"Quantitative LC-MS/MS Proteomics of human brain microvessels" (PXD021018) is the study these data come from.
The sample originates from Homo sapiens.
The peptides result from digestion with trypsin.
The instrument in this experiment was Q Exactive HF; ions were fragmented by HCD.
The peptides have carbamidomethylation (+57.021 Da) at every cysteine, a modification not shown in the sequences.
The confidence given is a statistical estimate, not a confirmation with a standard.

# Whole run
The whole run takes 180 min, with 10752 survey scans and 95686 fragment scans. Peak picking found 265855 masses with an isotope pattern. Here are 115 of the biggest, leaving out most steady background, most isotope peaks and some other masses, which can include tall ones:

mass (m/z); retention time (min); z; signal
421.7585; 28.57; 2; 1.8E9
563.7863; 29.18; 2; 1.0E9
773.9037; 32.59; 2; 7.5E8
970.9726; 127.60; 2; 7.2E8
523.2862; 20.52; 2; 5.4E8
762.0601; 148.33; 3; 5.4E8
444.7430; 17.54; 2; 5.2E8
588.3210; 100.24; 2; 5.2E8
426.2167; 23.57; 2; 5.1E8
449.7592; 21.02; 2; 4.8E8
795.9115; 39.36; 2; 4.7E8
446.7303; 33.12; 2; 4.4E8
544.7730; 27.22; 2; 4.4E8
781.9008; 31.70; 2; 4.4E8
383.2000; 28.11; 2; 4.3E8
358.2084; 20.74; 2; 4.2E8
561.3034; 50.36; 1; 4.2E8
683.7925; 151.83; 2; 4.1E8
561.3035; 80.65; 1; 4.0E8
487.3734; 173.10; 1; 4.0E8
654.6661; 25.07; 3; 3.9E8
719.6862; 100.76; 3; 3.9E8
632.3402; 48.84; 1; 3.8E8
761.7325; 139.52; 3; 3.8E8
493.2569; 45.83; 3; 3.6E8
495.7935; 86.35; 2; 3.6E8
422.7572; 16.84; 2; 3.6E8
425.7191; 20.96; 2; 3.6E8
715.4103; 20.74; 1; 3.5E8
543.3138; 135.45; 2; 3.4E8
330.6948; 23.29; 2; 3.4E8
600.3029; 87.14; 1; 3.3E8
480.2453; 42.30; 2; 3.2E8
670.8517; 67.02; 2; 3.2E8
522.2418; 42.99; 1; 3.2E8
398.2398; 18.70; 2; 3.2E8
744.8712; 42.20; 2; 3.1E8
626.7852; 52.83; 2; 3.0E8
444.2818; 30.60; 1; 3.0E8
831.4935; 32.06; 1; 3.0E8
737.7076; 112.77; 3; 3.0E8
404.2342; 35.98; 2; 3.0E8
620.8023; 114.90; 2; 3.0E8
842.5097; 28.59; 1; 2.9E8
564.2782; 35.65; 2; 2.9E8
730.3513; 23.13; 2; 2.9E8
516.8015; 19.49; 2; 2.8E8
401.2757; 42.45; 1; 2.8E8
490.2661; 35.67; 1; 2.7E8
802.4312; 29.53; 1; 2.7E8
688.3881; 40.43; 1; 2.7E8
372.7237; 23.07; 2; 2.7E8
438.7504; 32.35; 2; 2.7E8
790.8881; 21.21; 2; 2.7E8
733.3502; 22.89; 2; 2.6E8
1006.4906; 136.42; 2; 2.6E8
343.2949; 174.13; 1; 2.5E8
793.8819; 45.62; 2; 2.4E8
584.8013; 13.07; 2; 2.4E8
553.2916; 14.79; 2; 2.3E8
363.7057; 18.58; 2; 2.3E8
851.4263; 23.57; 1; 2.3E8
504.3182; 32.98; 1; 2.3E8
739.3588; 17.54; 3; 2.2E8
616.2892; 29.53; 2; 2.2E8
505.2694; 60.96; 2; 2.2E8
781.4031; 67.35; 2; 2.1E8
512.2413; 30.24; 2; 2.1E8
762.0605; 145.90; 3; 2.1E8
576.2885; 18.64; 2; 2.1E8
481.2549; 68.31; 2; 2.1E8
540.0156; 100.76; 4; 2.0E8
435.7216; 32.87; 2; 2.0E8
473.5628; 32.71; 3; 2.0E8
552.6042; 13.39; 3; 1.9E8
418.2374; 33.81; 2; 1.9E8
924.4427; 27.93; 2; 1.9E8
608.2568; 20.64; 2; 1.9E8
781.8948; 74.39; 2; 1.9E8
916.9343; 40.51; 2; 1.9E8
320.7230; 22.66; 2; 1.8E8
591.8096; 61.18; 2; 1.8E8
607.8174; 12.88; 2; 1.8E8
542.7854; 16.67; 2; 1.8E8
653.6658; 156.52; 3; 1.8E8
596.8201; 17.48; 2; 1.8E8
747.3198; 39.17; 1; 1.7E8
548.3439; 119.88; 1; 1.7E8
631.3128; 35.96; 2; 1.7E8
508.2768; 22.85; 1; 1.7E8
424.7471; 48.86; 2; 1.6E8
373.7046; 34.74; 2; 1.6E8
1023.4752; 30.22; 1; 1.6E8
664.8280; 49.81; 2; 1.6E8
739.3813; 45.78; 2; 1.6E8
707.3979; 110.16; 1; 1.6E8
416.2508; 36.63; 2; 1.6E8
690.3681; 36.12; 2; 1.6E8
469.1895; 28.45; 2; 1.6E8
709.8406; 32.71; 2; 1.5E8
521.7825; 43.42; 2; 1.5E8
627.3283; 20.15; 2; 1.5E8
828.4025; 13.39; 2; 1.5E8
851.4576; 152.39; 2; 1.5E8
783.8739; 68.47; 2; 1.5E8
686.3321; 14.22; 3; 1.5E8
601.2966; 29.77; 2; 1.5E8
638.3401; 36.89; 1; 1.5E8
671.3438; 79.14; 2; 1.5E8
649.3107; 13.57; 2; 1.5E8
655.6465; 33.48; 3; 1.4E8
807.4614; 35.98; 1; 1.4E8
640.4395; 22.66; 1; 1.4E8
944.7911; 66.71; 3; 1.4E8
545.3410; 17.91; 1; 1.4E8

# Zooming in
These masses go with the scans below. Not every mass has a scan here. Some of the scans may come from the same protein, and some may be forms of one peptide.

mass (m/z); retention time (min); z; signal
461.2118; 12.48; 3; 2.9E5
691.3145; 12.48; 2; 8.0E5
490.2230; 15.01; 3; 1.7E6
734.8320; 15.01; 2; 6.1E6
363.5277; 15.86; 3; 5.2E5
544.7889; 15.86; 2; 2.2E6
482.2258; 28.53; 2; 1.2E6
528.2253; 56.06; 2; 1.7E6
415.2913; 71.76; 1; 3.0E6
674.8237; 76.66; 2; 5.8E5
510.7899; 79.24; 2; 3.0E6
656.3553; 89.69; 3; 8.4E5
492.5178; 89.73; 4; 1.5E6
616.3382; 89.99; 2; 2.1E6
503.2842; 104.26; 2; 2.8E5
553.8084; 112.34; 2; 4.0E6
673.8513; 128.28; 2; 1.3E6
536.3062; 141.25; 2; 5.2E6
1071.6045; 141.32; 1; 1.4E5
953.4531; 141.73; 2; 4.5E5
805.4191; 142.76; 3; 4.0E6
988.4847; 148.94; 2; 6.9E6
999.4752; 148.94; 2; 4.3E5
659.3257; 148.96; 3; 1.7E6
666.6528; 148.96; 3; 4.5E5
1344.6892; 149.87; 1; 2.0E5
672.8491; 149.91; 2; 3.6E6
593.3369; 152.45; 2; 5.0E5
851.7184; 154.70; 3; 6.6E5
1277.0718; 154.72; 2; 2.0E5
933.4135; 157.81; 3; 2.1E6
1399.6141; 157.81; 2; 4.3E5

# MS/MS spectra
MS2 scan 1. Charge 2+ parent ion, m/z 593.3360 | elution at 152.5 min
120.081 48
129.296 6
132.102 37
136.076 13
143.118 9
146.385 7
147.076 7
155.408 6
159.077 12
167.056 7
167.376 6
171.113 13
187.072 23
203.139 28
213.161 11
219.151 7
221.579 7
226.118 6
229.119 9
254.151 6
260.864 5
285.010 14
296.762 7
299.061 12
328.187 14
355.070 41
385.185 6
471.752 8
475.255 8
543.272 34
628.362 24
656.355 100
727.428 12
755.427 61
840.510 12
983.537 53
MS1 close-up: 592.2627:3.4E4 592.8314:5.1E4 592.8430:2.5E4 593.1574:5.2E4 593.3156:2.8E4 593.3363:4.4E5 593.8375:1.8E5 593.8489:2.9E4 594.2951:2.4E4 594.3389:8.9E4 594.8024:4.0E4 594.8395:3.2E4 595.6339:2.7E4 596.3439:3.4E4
Ranked matches:
1. RTPMGIVLDAL (0.99)
From: PRA1 family protein 3 (ARL6IP5, O75915)
Annotation: 656.355 b6 | 755.427 b7 | 983.537 b9 | 132.102 y1 | 543.272 b5 | 203.139 y2 | 628.362 a6 | 187.072 int(DA) | 328.187 int(VLD) | 171.113 int(GI) | 727.428 a7 | 159.077 int(DA-CO) | 213.161 int(IV) | 229.119 int(LD) | 143.118 int(GI-CO)

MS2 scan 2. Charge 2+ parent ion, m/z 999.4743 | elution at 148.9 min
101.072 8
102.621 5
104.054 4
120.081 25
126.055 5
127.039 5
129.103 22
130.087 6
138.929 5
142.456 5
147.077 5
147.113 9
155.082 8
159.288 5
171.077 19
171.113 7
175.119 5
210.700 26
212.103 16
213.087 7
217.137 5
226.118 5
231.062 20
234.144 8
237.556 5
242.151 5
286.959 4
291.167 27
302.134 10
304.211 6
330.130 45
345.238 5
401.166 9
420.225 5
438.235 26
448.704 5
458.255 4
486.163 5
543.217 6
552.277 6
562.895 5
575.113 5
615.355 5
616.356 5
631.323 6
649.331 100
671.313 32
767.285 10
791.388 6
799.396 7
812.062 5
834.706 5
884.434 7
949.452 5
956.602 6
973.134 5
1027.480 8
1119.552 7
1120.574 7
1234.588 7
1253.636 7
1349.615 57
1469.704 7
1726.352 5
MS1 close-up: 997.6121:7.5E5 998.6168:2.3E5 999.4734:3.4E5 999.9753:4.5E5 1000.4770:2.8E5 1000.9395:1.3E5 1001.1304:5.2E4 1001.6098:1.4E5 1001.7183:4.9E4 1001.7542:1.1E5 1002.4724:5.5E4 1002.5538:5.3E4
Ranked matches:
1. DDVAQTDLLQIDPNFGSK plus a sodium ion in place of a proton (+21.982 Da), site not determined (0.90)
From: Amino acid transporter heavy chain SLC3A2 (SLC3A2, P08195)
Annotation: 649.331 y6 | 1349.615 b12 | 330.130 b3 | 291.167 y3 | 438.235 y4 | 120.081 imm. F | 129.103 y1-H2O | 231.062 b2 | 212.103 int(PN) | 302.134 a3 | 401.166 b4 | 147.113 y1 | 234.144 y2 | 101.072 imm. Q | 1027.480 y9 | 171.113 int(VA) | 799.396 y14 2+ | 1253.636 y11 | 631.323 y6-H2O | 130.087 y1-NH3 | 552.277 y5 | 242.151 int(LQ) | 420.225 y4-H2O

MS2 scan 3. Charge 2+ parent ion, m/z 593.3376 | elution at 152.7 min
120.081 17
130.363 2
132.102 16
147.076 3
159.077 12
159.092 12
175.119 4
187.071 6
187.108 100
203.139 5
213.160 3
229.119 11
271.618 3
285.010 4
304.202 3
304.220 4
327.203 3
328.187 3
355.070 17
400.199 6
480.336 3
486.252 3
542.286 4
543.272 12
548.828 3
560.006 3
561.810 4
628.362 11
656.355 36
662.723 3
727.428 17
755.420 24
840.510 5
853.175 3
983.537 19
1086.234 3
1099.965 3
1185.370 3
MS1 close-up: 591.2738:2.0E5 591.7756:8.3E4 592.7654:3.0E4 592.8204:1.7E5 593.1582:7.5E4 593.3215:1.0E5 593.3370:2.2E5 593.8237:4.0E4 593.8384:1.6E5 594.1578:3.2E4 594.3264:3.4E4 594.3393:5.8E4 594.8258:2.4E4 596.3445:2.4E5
The same precursor as scan 1 and at about the same time. The peaks in common include scan 1's b5, b6, b7, b9, y1 and y2.
Ranked matches:
1. RTPMGIVLDAL (0.99)
From: PRA1 family protein 3 (ARL6IP5, O75915)
Annotation: 656.355 b6 | 755.420 b7 | 983.537 b9 | 727.428 a7 | 132.102 y1 | 543.272 b5 | 628.362 a6 | 203.139 y2 | 328.187 int(VLD) | 486.252 b4

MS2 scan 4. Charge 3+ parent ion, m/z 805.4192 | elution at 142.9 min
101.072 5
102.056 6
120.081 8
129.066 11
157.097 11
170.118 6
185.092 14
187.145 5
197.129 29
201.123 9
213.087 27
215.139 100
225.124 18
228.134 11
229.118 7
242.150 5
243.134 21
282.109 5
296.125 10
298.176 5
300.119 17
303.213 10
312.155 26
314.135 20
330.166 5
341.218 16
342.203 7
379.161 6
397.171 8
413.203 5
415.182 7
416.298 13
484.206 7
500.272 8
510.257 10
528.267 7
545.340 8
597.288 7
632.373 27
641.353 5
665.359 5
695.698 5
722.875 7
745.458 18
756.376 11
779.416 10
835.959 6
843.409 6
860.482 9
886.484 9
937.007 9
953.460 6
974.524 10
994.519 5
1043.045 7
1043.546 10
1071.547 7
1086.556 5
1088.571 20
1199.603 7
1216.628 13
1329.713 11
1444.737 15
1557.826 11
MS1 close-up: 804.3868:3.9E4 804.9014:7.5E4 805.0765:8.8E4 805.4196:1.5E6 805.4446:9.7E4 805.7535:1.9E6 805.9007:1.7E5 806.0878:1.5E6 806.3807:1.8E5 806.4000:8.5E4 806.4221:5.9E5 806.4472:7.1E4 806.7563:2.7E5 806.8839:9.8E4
Ranked matches:
1. EISPDTTLLDLQNNDISELRK (0.99)
From: Biglycan (BGN, P21810)
Annotation: 215.139 a2 | 632.373 y5 | 213.087 int(PD) | 312.155 b3-H2O | 243.134 b2 | 314.135 int(PDT) | 1088.571 y9 | 225.124 b2-H2O | 745.458 y6 | 300.119 int(SPD) | 1444.737 y12 | 185.092 int(SP) | 1216.628 y10 | 416.298 y3 | 157.097 int(SP-CO) | 1329.713 y11 | 1557.826 y13 | 974.524 y8 | 303.213 y2 | 1043.546 y18 2+ isotope | 779.416 y13 2+ | 296.125 int(PDT-H2O) | 860.482 y7 | 937.007 y16 2+ | 201.123 int(IS) | 886.484 y15 2+ | 545.340 y4 | 722.875 y12 2+ | 342.203 int(LLD) | 528.267 int(PDTTL) | 415.182 int(PDTT) | 229.118 int(LD) | 1199.603 y10-NH3 | 1071.547 y9-NH3 | 1043.045 y18 2+ | 835.959 y14 2+ | 102.056 a1 | 298.176 int(ISP) | 330.166 b3 | 413.203 int(ISPD) | 641.353 int(PDTTLL) | 994.519 y17 2+ | 242.150 int(LQ) | 282.109 int(SPD-H2O) | 665.359 y11 2+ | 695.698 y18 3+ | 101.072 imm. Q | 1086.556 y19 2+

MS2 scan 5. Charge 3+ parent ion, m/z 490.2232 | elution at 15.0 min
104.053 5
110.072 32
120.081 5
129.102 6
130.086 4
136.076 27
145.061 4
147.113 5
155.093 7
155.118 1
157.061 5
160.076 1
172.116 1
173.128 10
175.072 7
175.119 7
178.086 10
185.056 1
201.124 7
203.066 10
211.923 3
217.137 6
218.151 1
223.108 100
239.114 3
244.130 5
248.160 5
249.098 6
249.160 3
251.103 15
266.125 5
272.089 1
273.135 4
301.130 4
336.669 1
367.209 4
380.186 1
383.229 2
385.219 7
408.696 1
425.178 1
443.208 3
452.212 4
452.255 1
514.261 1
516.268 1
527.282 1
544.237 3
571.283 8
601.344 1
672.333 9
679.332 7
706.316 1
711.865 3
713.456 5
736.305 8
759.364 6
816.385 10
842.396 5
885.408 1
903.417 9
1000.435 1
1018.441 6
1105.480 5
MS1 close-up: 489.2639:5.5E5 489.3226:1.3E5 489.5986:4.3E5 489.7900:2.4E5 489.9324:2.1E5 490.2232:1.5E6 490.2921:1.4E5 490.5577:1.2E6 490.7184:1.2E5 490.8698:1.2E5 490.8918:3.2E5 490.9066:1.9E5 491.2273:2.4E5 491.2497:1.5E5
Ranked matches:
1. SYLSDSGSTGEHTK (0.99)
From: Amino acid transporter heavy chain SLC3A2 (SLC3A2, P08195)
Annotation: 223.108 a2 | 110.072 imm. H | 136.076 imm. Y | 251.103 b2 | 203.066 int(SD) | 173.128 int(LS-CO) | 816.385 y8 | 903.417 y9 | 672.333 y6 | 571.283 y5 | 385.219 y3 | 201.124 int(LS) | 175.072 int(SD-CO) | 1018.441 y10 | 129.102 y1-H2O | 759.364 y7 | 147.113 y1 | 1105.480 y11 | 248.160 y2 | 130.086 y1-NH3 | 452.212 y9 2+ | 367.209 y3-H2O | 145.061 int(SG) | 239.114 int(HT) | 443.208 y9-H2O 2+ | 544.237 y11-H2O 2+ | 336.669 y6 2+ | 885.408 y9-H2O | 425.178 int(TGEH) | 1000.435 y10-H2O | 514.261 y4 | 408.696 y8 2+ | 185.056 int(SD-H2O) | 380.186 y7 2+

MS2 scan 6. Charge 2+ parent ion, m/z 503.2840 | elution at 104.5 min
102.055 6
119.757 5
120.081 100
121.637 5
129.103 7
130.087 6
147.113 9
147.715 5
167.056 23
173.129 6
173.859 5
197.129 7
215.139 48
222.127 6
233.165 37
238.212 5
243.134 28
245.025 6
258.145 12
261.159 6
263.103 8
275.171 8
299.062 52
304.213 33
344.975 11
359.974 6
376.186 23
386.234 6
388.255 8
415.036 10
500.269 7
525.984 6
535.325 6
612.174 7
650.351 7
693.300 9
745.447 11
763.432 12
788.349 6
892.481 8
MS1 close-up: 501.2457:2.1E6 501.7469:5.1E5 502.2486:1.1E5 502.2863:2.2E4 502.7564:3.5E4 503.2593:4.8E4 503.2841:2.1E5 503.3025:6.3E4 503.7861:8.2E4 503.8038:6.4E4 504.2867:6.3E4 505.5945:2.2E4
Ranked matches:
1. IEIDFLQK (0.99)
From: Vesicle-fusing ATPase (NSF, P46459)
Annotation: 120.081 imm. F | 215.139 a2 | 233.165 int(FL-CO) | 243.134 b2 | 376.186 int(IDF) | 763.432 y6 | 258.145 y2-NH3 | 147.113 y1 | 263.103 int(DF) | 892.481 y7 | 275.171 y2 | 388.255 y3 | 650.351 y5 | 129.103 y1-H2O | 130.087 y1-NH3 | 535.325 y4 | 102.055 imm. E | 261.159 int(FL)

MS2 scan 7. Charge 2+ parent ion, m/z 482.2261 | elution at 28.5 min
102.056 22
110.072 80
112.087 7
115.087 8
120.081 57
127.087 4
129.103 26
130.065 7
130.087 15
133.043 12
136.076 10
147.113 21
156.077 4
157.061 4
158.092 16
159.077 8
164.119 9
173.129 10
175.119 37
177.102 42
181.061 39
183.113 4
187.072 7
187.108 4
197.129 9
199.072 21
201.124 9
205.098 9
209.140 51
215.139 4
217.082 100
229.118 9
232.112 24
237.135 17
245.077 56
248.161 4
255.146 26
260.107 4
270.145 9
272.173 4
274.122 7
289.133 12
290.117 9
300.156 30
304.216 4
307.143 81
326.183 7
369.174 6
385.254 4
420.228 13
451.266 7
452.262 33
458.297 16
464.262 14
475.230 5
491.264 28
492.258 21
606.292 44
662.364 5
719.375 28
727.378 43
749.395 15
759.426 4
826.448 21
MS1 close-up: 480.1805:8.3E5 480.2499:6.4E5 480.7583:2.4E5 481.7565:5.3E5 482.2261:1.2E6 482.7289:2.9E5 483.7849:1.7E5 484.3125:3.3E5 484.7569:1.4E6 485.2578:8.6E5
Ranked matches:
1. DEIDAICK (0.99)
From: Vesicle-fusing ATPase (NSF, P46459)
Annotation: 217.082 a2 | 307.143 y2 | 245.077 b2 | 606.292 y5 | 300.156 int(IDA) | 719.375 y6 | 491.264 y4 | 129.103 y1-H2O | 102.056 imm. E | 147.113 y1 | 130.087 y1-NH3 | 420.228 y3 | 289.133 y2-H2O | 133.043 imm. C(cam) | 290.117 y2-NH3

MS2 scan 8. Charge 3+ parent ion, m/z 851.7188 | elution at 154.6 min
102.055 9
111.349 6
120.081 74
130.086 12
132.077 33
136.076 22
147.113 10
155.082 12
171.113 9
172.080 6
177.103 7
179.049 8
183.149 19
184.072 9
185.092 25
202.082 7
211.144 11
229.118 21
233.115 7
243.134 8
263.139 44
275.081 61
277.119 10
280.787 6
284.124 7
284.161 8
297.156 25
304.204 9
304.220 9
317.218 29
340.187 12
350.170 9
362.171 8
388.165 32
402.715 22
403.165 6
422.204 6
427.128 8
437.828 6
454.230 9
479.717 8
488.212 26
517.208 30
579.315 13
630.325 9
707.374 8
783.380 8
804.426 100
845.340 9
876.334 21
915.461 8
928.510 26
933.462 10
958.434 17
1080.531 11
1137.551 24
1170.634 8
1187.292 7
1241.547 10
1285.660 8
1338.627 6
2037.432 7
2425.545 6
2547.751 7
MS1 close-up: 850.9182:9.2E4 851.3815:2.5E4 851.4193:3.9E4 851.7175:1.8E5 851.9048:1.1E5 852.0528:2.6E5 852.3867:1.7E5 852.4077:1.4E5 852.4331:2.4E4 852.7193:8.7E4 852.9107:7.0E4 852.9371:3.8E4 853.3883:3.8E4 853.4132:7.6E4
Ranked matches:
1. NCIEMGGNPLENSGFEPGAFDGLK (0.99)
From: Biglycan (BGN, P21810)
Annotation: 804.426 y8 | 120.081 imm. F | 275.081 b2 | 388.165 b3 | 517.208 b4 | 317.218 y3 | 488.212 int(PGAFD) | 1137.551 y11 | 402.715 y8 2+ | 876.334 b8 | 183.149 int(PL-CO) | 579.315 y5 | 130.086 y1-NH3 | 340.187 int(PLE) | 155.082 int(PG) | 1080.531 y10 | 211.144 int(PL) | 933.462 y9 | 147.113 y1 | 277.119 int(FE) | 184.072 int(NS-H2O) | 454.230 int(NPLE) | 171.113 int(GL) | 102.055 imm. E | 707.374 y7 | 243.134 int(IE) | 915.461 y9-H2O | 202.082 int(NS) | 284.124 int(EPG) | 1338.627 y13 | 403.165 int(CIE)

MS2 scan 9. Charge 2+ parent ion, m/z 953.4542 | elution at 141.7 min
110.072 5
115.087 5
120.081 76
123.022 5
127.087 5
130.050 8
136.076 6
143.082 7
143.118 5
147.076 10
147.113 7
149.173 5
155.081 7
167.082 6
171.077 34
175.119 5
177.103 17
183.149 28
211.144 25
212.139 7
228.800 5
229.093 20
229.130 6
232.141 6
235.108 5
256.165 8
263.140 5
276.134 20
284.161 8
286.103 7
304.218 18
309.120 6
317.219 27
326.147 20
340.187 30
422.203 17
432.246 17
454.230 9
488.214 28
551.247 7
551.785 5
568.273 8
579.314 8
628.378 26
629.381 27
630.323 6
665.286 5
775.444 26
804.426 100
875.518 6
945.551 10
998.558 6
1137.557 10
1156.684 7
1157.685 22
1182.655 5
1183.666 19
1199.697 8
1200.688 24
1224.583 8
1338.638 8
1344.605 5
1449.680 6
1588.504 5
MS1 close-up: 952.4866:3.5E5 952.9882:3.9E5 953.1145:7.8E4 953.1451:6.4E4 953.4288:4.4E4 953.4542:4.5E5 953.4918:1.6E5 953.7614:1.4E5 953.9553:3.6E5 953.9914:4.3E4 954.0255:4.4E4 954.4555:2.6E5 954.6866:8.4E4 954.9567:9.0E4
Compared with scan 8, the neutral mass is about 647.24 Da lighter. Shared peaks include scan 8's y1, y3, y5, y8, y11 and y13. Shifted by that mass: scan 8's b8 to 229.093 (b3 here).
Ranked matches:
1. GGNPLENSGFEPGAFDGLK (0.99)
From: Biglycan (BGN, P21810)
Annotation: 804.426 y8 | 120.081 imm. F | 340.187 int(PLE) | 488.214 int(PGAFD) | 317.219 y3 | 326.147 b4 | 276.134 int(GAF) | 229.093 b3 | 422.203 b5-NH3 | 432.246 y4 | 1137.557 y11 | 454.230 int(NPLE) | 579.314 y5 | 1338.638 y13 | 568.273 b6 | 1224.583 y12 | 551.247 b6-NH3 | 147.113 y1 | 309.120 b4-NH3 | 665.286 b7-NH3

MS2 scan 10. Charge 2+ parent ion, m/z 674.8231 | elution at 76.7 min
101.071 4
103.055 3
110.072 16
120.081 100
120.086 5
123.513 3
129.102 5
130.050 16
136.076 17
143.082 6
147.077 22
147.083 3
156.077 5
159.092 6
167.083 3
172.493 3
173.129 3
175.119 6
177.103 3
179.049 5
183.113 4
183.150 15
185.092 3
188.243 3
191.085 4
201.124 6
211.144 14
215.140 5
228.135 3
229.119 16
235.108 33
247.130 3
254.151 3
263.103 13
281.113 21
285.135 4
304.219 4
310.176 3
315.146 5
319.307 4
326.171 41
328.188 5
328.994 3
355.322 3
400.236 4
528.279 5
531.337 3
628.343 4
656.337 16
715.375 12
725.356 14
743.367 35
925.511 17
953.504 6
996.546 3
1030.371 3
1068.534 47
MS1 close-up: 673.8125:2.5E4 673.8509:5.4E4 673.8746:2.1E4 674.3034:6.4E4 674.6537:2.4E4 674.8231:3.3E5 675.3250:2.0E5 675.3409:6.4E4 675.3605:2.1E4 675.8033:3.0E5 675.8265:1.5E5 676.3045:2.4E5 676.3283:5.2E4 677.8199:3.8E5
Ranked matches:
1. LREEGASPLDFD (0.85)
From: Vesicle-fusing ATPase (NSF, P46459)
Annotation: 120.081 imm. F | 1068.534 b10 | 326.171 int(PLD) | 743.367 b7 | 281.113 y2 | 925.511 a9 | 229.119 int(LD) | 656.337 b6 | 183.150 int(PL-CO) | 725.356 b7-H2O | 211.144 int(PL) | 263.103 y2-H2O | 715.375 a7 | 953.504 b9 | 201.124 int(LD-CO) | 528.279 b4 | 628.343 a6 | 167.083 int(SP-H2O) | 185.092 int(SP)

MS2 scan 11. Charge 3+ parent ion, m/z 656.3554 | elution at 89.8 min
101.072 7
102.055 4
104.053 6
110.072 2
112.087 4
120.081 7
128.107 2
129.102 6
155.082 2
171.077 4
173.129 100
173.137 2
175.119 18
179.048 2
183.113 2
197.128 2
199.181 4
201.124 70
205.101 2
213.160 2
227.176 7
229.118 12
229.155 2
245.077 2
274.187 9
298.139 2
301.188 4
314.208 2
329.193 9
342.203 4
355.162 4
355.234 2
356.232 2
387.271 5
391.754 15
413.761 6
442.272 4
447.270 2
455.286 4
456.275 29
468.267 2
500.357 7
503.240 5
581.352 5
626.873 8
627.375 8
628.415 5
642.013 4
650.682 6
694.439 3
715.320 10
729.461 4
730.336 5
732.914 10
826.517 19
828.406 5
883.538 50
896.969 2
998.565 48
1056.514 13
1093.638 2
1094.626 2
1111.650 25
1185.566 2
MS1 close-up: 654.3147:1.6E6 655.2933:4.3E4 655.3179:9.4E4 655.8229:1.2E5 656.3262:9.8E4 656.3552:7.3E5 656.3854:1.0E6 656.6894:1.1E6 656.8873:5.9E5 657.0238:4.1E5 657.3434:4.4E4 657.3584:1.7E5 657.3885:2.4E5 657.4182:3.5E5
Ranked matches:
1. MTNRPDLIDEALLRPGR (0.99)
From: Vesicle-fusing ATPase (NSF, P46459)
Annotation: 456.275 y8 2+ | 175.119 y1 | 391.754 y7 2+ | 1056.514 b9 | 732.914 y13 2+ | 715.320 b6 | 329.193 y3 | 627.375 y11 2+ isotope | 626.873 y11 2+ | 650.682 prec-NH3 3+ | 104.053 imm. M | 581.352 y5-NH3 | 828.406 b7 | 503.240 b4 | 112.087 imm. R-NH3 | 342.203 int(DLI) | 102.055 imm. E | 694.439 y6-NH3 | 356.232 y6 2+ | 468.267 y4-NH3 | 447.270 y8-H2O 2+ | 205.101 a2 | 896.969 b16 2+ | 1185.566 b10

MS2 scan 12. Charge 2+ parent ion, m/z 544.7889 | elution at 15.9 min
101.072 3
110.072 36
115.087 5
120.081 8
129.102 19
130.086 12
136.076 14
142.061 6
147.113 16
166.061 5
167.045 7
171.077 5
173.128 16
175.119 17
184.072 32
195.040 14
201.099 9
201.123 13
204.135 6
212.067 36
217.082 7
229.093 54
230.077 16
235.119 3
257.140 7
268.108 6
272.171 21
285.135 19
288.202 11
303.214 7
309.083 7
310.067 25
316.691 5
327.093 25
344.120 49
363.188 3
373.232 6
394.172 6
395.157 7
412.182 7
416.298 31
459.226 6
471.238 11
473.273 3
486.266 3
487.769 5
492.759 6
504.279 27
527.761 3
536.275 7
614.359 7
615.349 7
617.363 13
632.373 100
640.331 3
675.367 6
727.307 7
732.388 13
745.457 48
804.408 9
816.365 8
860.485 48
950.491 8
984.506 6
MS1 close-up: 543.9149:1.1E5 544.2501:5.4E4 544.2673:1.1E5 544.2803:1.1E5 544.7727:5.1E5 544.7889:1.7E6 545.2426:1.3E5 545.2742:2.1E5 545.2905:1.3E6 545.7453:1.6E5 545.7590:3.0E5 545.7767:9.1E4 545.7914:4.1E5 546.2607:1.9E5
Relative to scan 4, this peptide measures about 1325.67 Da lighter. The peaks in common include that scan's y2, y3, y5, y6 and y7.
Ranked matches:
1. NNDISELRK (0.99)
From: Biglycan (BGN, P21810)
Annotation: 632.373 y5 | 229.093 b2 | 344.120 b3 | 860.485 y7 | 745.457 y6 | 212.067 b2-NH3 | 416.298 y3 | 327.093 b3-NH3 | 129.102 y1-H2O | 147.113 y1 | 173.128 int(IS-CO) | 230.077 int(ND) | 201.123 int(IS) | 130.086 y1-NH3 | 201.099 a2 | 303.214 y2 | 614.359 y5-H2O | 217.082 int(SE) | 536.275 prec-NH3 2+ | 615.349 y5-NH3 | 373.232 y6 2+ | 487.769 y8 2+ | 316.691 y5 2+ | 486.266 int(SELR)

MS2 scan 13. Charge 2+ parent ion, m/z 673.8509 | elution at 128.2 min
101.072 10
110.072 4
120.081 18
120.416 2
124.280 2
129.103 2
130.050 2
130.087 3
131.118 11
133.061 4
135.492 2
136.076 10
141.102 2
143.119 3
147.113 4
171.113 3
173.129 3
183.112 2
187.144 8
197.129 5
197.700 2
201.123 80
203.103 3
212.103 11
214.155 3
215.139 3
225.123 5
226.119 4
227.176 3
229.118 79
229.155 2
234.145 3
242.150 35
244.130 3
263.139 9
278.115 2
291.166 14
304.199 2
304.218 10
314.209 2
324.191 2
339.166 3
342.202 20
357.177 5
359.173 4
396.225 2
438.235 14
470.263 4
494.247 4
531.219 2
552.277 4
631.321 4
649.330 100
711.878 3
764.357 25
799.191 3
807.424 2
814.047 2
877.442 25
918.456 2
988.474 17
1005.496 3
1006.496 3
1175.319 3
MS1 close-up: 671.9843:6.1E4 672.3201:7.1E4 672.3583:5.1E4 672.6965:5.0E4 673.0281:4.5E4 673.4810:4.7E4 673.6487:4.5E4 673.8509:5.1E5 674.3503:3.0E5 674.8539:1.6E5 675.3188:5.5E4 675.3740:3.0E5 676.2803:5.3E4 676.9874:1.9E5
Against scan 2, the neutral mass is about 651.25 Da lighter. Recurring here: that scan's y1, y2, y3, y4, y5 and y6.
Ranked matches:
1. DLLQIDPNFGSK (0.99)
From: Amino acid transporter heavy chain SLC3A2 (SLC3A2, P08195)
Annotation: 649.330 y6 | 201.123 a2 | 229.118 b2 | 242.150 int(LQ) | 764.357 y7 | 877.442 y8 | 342.202 b3 | 120.081 imm. F | 988.474 y9-NH3 | 291.166 y3 | 438.235 y4 | 212.103 int(PN) | 101.072 imm. Q | 357.177 int(QID) | 147.113 y1 | 494.247 y9-H2O 2+ | 552.277 y5 | 359.173 int(PNF) | 631.321 y6-H2O | 470.263 b4 | 1006.496 y9 isotope | 1005.496 y9 | 130.087 y1-NH3 | 234.145 y2 | 214.155 int(LQ-CO) | 227.176 int(LL) | 324.191 b3-H2O | 129.103 y1-H2O | 314.209 a3

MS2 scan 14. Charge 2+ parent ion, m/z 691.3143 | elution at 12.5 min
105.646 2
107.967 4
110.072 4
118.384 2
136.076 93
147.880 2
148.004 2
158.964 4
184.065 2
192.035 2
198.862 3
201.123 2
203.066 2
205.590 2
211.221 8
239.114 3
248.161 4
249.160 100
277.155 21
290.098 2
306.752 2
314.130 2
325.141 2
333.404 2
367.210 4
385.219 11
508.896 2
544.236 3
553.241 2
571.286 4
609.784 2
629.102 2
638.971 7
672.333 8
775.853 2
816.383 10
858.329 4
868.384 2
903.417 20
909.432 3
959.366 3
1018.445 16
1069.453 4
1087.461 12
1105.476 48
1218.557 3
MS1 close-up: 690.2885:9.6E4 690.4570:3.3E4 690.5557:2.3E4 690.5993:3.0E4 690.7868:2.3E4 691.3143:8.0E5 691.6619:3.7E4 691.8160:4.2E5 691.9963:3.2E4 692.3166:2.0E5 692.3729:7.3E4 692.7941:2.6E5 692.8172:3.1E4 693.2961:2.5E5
Relative to scan 5, the neutral mass is about 87.03 Da lighter. Recurring here: that scan's y2, y3, y5, y6, y8, y9, y10 and y11.
Ranked matches:
1. YLSDSGSTGEHTK (0.99)
From: Amino acid transporter heavy chain SLC3A2 (SLC3A2, P08195)
Annotation: 249.160 a2 | 136.076 imm. Y | 1105.476 y11 | 277.155 b2 | 903.417 y9 | 1018.445 y10 | 1087.461 y11-H2O | 385.219 y3 | 816.383 y8 | 672.333 y6 | 248.161 y2 | 110.072 imm. H | 367.210 y3-H2O | 571.286 y5 | 239.114 int(HT) | 544.236 y11-H2O 2+ | 1218.557 y12 | 203.066 int(SD) | 290.098 int(SDS) | 609.784 y12 2+ | 201.123 int(LS) | 553.241 y11 2+

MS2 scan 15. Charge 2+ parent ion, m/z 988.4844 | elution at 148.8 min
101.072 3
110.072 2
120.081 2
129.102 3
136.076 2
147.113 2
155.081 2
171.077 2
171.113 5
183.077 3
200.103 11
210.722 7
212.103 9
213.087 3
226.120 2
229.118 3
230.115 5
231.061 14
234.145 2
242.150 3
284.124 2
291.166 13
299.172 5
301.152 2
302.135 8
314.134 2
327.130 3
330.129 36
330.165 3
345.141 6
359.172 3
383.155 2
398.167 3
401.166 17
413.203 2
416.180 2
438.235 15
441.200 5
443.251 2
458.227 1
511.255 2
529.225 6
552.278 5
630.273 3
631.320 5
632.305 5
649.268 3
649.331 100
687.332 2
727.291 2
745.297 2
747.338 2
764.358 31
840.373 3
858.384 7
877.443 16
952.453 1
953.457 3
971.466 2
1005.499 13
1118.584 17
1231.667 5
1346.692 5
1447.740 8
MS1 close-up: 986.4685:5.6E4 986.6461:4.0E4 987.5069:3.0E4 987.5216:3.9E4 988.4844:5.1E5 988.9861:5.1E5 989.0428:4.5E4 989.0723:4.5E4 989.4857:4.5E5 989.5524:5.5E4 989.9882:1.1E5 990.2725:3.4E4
Compared with scan 2, the neutral mass is about 21.98 Da lighter. Shared peaks include that scan's b3, b4, y1, y2, y3, y4, y5 and y6. Moved by the same mass: scan 2's y9 to 1005.499, y11 to 1231.667.
Ranked matches:
1. DDVAQTDLLQIDPNFGSK (0.99)
From: Amino acid transporter heavy chain SLC3A2 (SLC3A2, P08195)
Annotation: 649.331 y6 | 330.129 b3 | 764.358 y7 | 1118.584 y10 | 401.166 b4 | 877.443 y8 | 438.235 y4 | 231.061 b2 | 1005.499 y9 | 291.166 y3 | 200.103 int(AQ) | 212.103 int(PN) | 302.135 a3 | 1447.740 y13 | 858.384 b8 | 529.225 b5 | 345.141 int(QTD) | 631.320 y6-H2O | 230.115 int(QT) | 299.172 int(VAQ) | 632.305 y6-NH3 | 1346.692 y12 | 1231.667 y11 | 552.278 y5 | 171.113 int(VA) | 101.072 imm. Q | 359.172 int(PNF) | 327.130 int(DPN) | 213.087 int(DP) | 330.165 int(TDL) | 840.373 b8-H2O | 630.273 b6 | 953.457 b9-H2O | 129.102 y1-H2O | 229.118 int(DL) | 242.150 int(LQ) | 234.145 y2 | 971.466 b9 | 745.297 b7 | 147.113 y1 | 301.152 int(AQT) | 416.180 int(AQTD) | 747.338 y7-NH3 | 727.291 b7-H2O | 120.081 imm. F | 443.251 int(TDLL) | 383.155 b4-H2O | 458.227 int(QTDL)

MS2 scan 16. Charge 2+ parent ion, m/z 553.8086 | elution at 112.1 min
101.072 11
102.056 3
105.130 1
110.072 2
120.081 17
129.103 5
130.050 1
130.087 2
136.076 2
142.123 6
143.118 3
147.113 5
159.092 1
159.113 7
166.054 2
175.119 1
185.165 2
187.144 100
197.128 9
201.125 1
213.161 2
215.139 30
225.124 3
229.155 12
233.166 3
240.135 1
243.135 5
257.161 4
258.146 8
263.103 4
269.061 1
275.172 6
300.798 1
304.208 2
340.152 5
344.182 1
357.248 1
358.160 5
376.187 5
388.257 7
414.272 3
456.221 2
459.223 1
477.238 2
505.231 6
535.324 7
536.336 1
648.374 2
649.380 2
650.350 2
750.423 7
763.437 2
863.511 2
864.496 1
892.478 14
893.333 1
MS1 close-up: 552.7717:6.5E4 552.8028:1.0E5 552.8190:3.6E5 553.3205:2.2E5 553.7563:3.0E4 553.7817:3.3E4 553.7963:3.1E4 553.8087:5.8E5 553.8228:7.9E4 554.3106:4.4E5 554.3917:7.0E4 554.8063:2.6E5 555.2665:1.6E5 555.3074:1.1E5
Relative to scan 6, the neutral mass is about 101.05 Da heavier. The peaks in common include scan 6's y1, y2, y3, y4, y5, y6 and y7. Moved by the same mass: scan 6's b2 to 344.182 (b3 here).
Ranked matches:
1. TIEIDFLQK (0.99)
From: Vesicle-fusing ATPase (NSF, P46459)
Annotation: 187.144 a2 | 215.139 b2 | 120.081 imm. F | 892.478 y7 | 101.072 imm. Q | 197.128 b2-H2O | 258.146 y2-NH3 | 388.257 y3 | 535.324 y4 | 275.172 y2 | 505.231 int(EIDF) | 243.135 int(IE) | 340.152 int(EID-H2O) | 129.103 y1-H2O | 147.113 y1 | 358.160 int(EID) | 376.187 int(IDF) | 257.161 y2-H2O | 263.103 int(DF) | 225.124 int(IE-H2O) | 102.056 imm. E | 763.437 y6 | 650.350 y5 | 130.087 y1-NH3 | 344.182 b3

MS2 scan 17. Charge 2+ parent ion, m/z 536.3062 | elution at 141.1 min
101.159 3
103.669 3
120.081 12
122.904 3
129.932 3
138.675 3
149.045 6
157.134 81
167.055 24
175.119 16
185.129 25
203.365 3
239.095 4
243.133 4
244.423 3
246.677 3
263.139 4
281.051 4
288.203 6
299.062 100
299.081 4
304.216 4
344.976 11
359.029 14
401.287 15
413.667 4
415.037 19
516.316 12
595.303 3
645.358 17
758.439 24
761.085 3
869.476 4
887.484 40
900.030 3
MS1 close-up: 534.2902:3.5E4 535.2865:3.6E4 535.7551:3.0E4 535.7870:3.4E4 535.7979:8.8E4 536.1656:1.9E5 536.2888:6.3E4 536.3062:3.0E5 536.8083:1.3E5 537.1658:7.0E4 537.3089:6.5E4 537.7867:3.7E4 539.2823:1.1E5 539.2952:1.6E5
Ranked matches:
1. AIELEDLLR (0.99)
From: Biglycan (BGN, P21810)
Annotation: 157.134 a2 | 887.484 y7 | 185.129 b2 | 758.439 y6 | 645.358 y5 | 175.119 y1 | 401.287 y3 | 516.316 y4 | 288.203 y2 | 869.476 y7-H2O | 243.133 int(IE)

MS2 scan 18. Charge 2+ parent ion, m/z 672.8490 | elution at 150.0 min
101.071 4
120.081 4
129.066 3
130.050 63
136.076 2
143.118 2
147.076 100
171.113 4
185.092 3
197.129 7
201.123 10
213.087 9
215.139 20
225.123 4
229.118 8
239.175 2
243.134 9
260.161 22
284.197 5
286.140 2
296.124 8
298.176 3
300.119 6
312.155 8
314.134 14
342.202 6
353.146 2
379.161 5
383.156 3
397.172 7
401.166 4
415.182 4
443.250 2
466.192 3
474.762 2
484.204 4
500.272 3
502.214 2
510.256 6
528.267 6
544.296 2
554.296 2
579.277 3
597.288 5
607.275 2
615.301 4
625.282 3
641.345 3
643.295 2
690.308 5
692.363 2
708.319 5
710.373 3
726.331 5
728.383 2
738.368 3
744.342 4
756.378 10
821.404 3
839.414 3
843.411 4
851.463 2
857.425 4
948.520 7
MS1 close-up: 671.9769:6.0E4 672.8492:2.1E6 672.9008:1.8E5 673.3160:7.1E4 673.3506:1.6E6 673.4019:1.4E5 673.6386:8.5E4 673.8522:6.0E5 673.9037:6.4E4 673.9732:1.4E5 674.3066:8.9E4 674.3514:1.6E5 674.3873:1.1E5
Relative to scan 4, this peptide measures about 1069.55 Da lighter. The peaks in common include that scan's b2. Shifted by that mass: scan 4's y10 to 147.076 (y1 here), y11 to 260.161 (y2 here).
Ranked matches:
1. EISPDTTLLDLQ (0.98)
From: Biglycan (BGN, P21810)
Annotation: 147.076 y1 | 130.050 y1-NH3 | 260.161 y2 | 215.139 a2 | 314.134 int(PDT) | 201.123 int(IS) | 243.134 b2 | 213.087 int(PD) | 229.118 int(LD) | 296.124 int(PDT-H2O) | 312.155 b3-H2O | 342.202 int(LLD) | 528.267 int(PDTTL) | 300.119 int(SPD) | 726.331 b7-H2O | 415.182 int(PDTT) | 744.342 b7 | 857.425 b8 | 225.123 b2-H2O | 101.071 imm. Q | 615.301 a6 | 401.166 int(SPDT) | 625.282 b6-H2O | 298.176 int(ISP) | 185.092 int(SP) | 839.414 b8-H2O | 129.066 y1-H2O | 443.250 int(TLLD) | 643.295 b6

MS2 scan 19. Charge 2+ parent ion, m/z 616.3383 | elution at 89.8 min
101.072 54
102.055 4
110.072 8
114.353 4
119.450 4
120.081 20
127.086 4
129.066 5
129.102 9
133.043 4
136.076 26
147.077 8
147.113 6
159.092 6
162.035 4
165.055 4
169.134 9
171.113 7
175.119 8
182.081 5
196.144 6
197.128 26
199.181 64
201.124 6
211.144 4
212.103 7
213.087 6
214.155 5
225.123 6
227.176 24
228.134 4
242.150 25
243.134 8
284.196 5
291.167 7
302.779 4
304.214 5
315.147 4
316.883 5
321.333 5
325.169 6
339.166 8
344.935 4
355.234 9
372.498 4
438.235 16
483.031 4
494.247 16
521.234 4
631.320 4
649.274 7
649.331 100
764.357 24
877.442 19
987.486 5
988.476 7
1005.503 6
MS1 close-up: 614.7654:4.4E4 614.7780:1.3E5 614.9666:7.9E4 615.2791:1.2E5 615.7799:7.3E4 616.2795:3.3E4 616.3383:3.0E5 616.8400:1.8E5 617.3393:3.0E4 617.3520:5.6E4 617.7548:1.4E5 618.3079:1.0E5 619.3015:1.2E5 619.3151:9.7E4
Relative to scan 13, the neutral mass is about 115.03 Da lighter. Recurring here: that scan's y1, y3, y4, y6, y7, y8 and y9. Shifted by that mass: scan 13's b3 to 227.176 (b2 here), b4 to 355.234 (b3 here).
Ranked matches:
1. LLQIDPNFGSK (0.99)
From: Amino acid transporter heavy chain SLC3A2 (SLC3A2, P08195)
Annotation: 649.331 y6 | 199.181 a2 | 101.072 imm. Q | 242.150 int(LQ) | 227.176 b2 | 764.357 y7 | 120.081 imm. F | 877.442 y8 | 494.247 y9-H2O 2+ | 438.235 y4 | 129.102 y1-H2O | 355.234 b3 | 291.167 y3 | 212.103 int(PN) | 988.476 y9-NH3 | 325.169 y6 2+ | 147.113 y1 | 213.087 int(DP) | 1005.503 y9 | 214.155 int(LQ-CO) | 987.486 y9-H2O | 631.320 y6-H2O

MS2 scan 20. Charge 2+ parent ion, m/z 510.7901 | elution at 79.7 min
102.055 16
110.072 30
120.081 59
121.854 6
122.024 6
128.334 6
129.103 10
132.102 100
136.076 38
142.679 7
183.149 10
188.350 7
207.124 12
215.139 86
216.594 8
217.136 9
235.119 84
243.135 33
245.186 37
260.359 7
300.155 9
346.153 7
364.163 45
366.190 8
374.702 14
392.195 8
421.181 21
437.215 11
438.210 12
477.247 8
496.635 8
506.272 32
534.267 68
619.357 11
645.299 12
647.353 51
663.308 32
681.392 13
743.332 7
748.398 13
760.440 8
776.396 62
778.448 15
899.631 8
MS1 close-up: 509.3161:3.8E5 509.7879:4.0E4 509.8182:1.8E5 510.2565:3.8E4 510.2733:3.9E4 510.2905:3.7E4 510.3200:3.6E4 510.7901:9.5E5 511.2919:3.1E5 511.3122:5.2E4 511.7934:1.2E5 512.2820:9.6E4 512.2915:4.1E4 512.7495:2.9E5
Ranked matches:
1. LEPHEGLLL (0.99)
From: Amino acid transporter heavy chain SLC3A2 (SLC3A2, P08195)
Annotation: 132.102 y1 | 215.139 a2 | 235.119 int(PH) | 534.267 int(PHEGL) | 776.396 b7 | 647.353 int(PHEGLL) | 364.163 int(EPH) | 245.186 y2 | 243.135 b2 | 663.308 b6 | 110.072 imm. H | 421.181 int(PHEG) | 102.055 imm. E | 778.448 y7 | 748.398 a7 | 681.392 y6 | 207.124 int(PH-CO) | 645.299 b6-H2O | 437.215 int(HEGL) | 300.155 int(EGL) | 760.440 y7-H2O | 477.247 b4 | 346.153 int(EPH-H2O)

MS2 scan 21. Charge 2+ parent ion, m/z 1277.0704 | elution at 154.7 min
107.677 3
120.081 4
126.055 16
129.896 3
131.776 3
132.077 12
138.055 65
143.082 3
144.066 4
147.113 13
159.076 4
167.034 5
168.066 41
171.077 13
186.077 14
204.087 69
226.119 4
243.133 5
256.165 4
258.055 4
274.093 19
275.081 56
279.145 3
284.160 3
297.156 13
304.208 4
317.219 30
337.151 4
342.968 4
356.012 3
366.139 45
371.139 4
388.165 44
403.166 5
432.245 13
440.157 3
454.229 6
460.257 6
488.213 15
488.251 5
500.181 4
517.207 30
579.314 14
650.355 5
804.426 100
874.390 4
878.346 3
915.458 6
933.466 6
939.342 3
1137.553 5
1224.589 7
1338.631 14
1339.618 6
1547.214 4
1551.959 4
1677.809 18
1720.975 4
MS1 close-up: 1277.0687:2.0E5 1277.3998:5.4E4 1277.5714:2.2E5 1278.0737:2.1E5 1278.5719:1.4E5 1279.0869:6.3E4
Same neutral mass as scan 8, in a different charge state and at about the same time. Shared peaks include scan 8's b4, y1, y3, y5, y8, y9, y11 and y13.
Ranked matches:
1. NCIEMGGNPLENSGFEPGAFDGLK (0.99)
From: Biglycan (BGN, P21810)
Annotation: 804.426 y8 | 275.081 b2 | 388.165 b3 | 517.207 b4 | 317.219 y3 | 1677.809 y16 | 488.213 int(PGAFD) | 1338.631 y13 | 579.314 y5 | 147.113 y1 | 432.245 y4 | 1224.589 y12 | 915.458 y9-H2O | 454.229 int(NPLE) | 933.466 y9 | 1137.553 y11 | 403.166 int(CIE) | 243.133 int(IE) | 650.355 y6 | 371.139 b3-NH3 | 500.181 b4-NH3 | 258.055 b2-NH3 | 226.119 int(PGA) | 120.081 imm. F

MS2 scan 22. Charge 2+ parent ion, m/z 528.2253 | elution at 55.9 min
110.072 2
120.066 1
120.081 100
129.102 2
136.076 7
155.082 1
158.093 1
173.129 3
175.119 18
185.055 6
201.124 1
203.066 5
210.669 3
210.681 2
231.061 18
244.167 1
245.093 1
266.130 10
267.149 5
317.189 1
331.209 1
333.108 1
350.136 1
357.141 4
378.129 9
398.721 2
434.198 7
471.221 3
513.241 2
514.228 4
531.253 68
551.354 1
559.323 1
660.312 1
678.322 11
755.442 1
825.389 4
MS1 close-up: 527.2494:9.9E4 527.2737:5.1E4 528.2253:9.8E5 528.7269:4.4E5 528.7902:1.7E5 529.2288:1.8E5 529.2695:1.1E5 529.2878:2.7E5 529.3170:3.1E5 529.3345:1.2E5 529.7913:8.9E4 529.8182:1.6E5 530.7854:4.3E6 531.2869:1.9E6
Ranked matches:
1. DDFFPGSDR (0.99)
From: PRA1 family protein 3 (ARL6IP5, O75915)
Annotation: 120.081 imm. F | 531.253 y5 | 231.061 b2 | 175.119 y1 | 678.322 y6 | 266.130 y5 2+ | 378.129 b3 | 434.198 y4 | 203.066 a2 | 825.389 y7 | 357.141 int(PGSD) | 514.228 y5-NH3 | 513.241 y5-H2O | 350.136 a3 | 158.093 y1-NH3 | 155.082 int(PG) | 660.312 y6-H2O

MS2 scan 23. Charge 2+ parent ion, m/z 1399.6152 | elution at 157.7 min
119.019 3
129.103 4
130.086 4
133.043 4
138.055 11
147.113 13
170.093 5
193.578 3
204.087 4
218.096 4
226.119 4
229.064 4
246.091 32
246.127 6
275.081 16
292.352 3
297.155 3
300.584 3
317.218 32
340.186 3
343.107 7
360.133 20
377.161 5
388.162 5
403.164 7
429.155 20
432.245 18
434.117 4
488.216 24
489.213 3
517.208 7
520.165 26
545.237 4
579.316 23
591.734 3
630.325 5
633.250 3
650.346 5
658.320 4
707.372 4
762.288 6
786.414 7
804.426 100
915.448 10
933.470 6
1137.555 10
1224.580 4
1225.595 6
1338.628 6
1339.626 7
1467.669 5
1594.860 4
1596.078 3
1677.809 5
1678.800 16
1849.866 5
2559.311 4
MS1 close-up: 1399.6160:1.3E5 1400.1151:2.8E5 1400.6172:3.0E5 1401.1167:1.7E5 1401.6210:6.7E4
Relative to scan 8, the neutral mass is about 245.08 Da heavier. Shared peaks include that scan's y1, y3, y5, y7, y8, y9, y11 and y13. Shifted by that mass: scan 8's b2 to 520.165 (b4 here), b3 to 633.250 (b5 here), b4 to 762.288 (b6 here).
Ranked matches:
1. NMNCIEMGGNPLENSGFEPGAFDGLK (0.99)
From: Biglycan (BGN, P21810)
Annotation: 804.426 y8 | 246.091 b2 | 317.218 y3 | 520.165 b4 | 488.216 int(PGAFD) | 579.316 y5 | 360.133 b3 | 432.245 y4 | 275.081 int(NC) | 147.113 y1 | 1137.555 y11 | 915.448 y9-H2O | 517.208 int(NCIE) | 403.164 int(CIE) | 786.414 y8-H2O | 1339.626 y13 isotope | 343.107 b3-NH3 | 1338.628 y13 | 933.470 y9 | 762.288 b6 | 1467.669 y14 | 1677.809 y16 | 388.162 int(NCI) | 650.346 y6 | 545.237 int(PGAFDG) | 218.096 a2 | 129.103 y1-H2O | 229.064 b2-NH3 | 130.086 y1-NH3 | 133.043 imm. C(cam) | 1224.580 y12 | 226.119 int(PGA) | 707.372 y7 | 340.186 int(PLE) | 633.250 b5

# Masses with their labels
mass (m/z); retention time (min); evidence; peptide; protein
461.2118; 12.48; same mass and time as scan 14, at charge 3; YLSDSGSTGEHTK; SLC3A2
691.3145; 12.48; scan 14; YLSDSGSTGEHTK; SLC3A2
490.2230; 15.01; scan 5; SYLSDSGSTGEHTK; SLC3A2
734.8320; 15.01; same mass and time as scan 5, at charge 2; SYLSDSGSTGEHTK; SLC3A2
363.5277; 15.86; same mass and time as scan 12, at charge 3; NNDISELRK; BGN
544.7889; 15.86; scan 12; NNDISELRK; BGN
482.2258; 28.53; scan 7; DEIDAICK; NSF
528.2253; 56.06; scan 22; DDFFPGSDR; ARL6IP5
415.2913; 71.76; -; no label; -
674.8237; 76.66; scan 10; LREEGASPLDFD; NSF
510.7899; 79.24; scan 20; LEPHEGLLL; SLC3A2
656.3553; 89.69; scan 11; MTNRPDLIDEALLRPGR; NSF
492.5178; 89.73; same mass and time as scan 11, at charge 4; MTNRPDLIDEALLRPGR; NSF
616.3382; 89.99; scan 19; LLQIDPNFGSK; SLC3A2
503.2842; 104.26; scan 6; IEIDFLQK; NSF
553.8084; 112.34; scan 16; TIEIDFLQK; NSF
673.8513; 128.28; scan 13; DLLQIDPNFGSK; SLC3A2
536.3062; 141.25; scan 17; AIELEDLLR; BGN
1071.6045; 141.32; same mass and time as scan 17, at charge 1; AIELEDLLR; BGN
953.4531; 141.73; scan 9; GGNPLENSGFEPGAFDGLK; BGN
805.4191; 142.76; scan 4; EISPDTTLLDLQNNDISELRK; BGN
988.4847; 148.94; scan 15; DDVAQTDLLQIDPNFGSK; SLC3A2
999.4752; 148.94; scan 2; DDVAQTDLLQIDPNFGSK and a sodium ion in place of a proton (+21.982 Da), position not fixed by the fragments; SLC3A2
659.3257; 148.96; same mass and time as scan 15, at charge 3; DDVAQTDLLQIDPNFGSK; SLC3A2
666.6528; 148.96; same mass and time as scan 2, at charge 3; DDVAQTDLLQIDPNFGSK + a sodium ion in place of a proton (+21.982 Da) (site open); SLC3A2
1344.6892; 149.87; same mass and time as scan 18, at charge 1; EISPDTTLLDLQ; BGN
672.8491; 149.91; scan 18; EISPDTTLLDLQ; BGN
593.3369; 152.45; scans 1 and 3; RTPMGIVLDAL; ARL6IP5
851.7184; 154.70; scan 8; NCIEMGGNPLENSGFEPGAFDGLK; BGN
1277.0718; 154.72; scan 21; NCIEMGGNPLENSGFEPGAFDGLK; BGN
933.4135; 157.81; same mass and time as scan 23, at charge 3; NMNCIEMGGNPLENSGFEPGAFDGLK; BGN
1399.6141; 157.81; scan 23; NMNCIEMGGNPLENSGFEPGAFDGLK; BGN

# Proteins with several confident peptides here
- Scans 1, 3 and 22: 2 peptides of PRA1 family protein 3 (ARL6IP5, O75915). These scans cover residues 12-20 and 159-169 of its 188 residues.
- Scans 2, 5, 13, 14, 15, 19 and 20: 6 peptides of Amino acid transporter heavy chain SLC3A2 (SLC3A2, P08195). These scans cover residues 270-287, 403-416 and 616-624 of its 630 residues.
- Scans 4, 8, 9, 12, 17, 18, 21 and 23: 7 peptides of Biglycan (BGN, P21810). These scans cover residues 87-107, 184-209 and 243-251 of its 368 residues.
- Scans 6, 7, 10, 11 and 16: 5 peptides of Vesicle-fusing ATPase (NSF, P46459). These scans cover residues 96-104, 328-335, 372-388 and 733-744 of its 744 residues.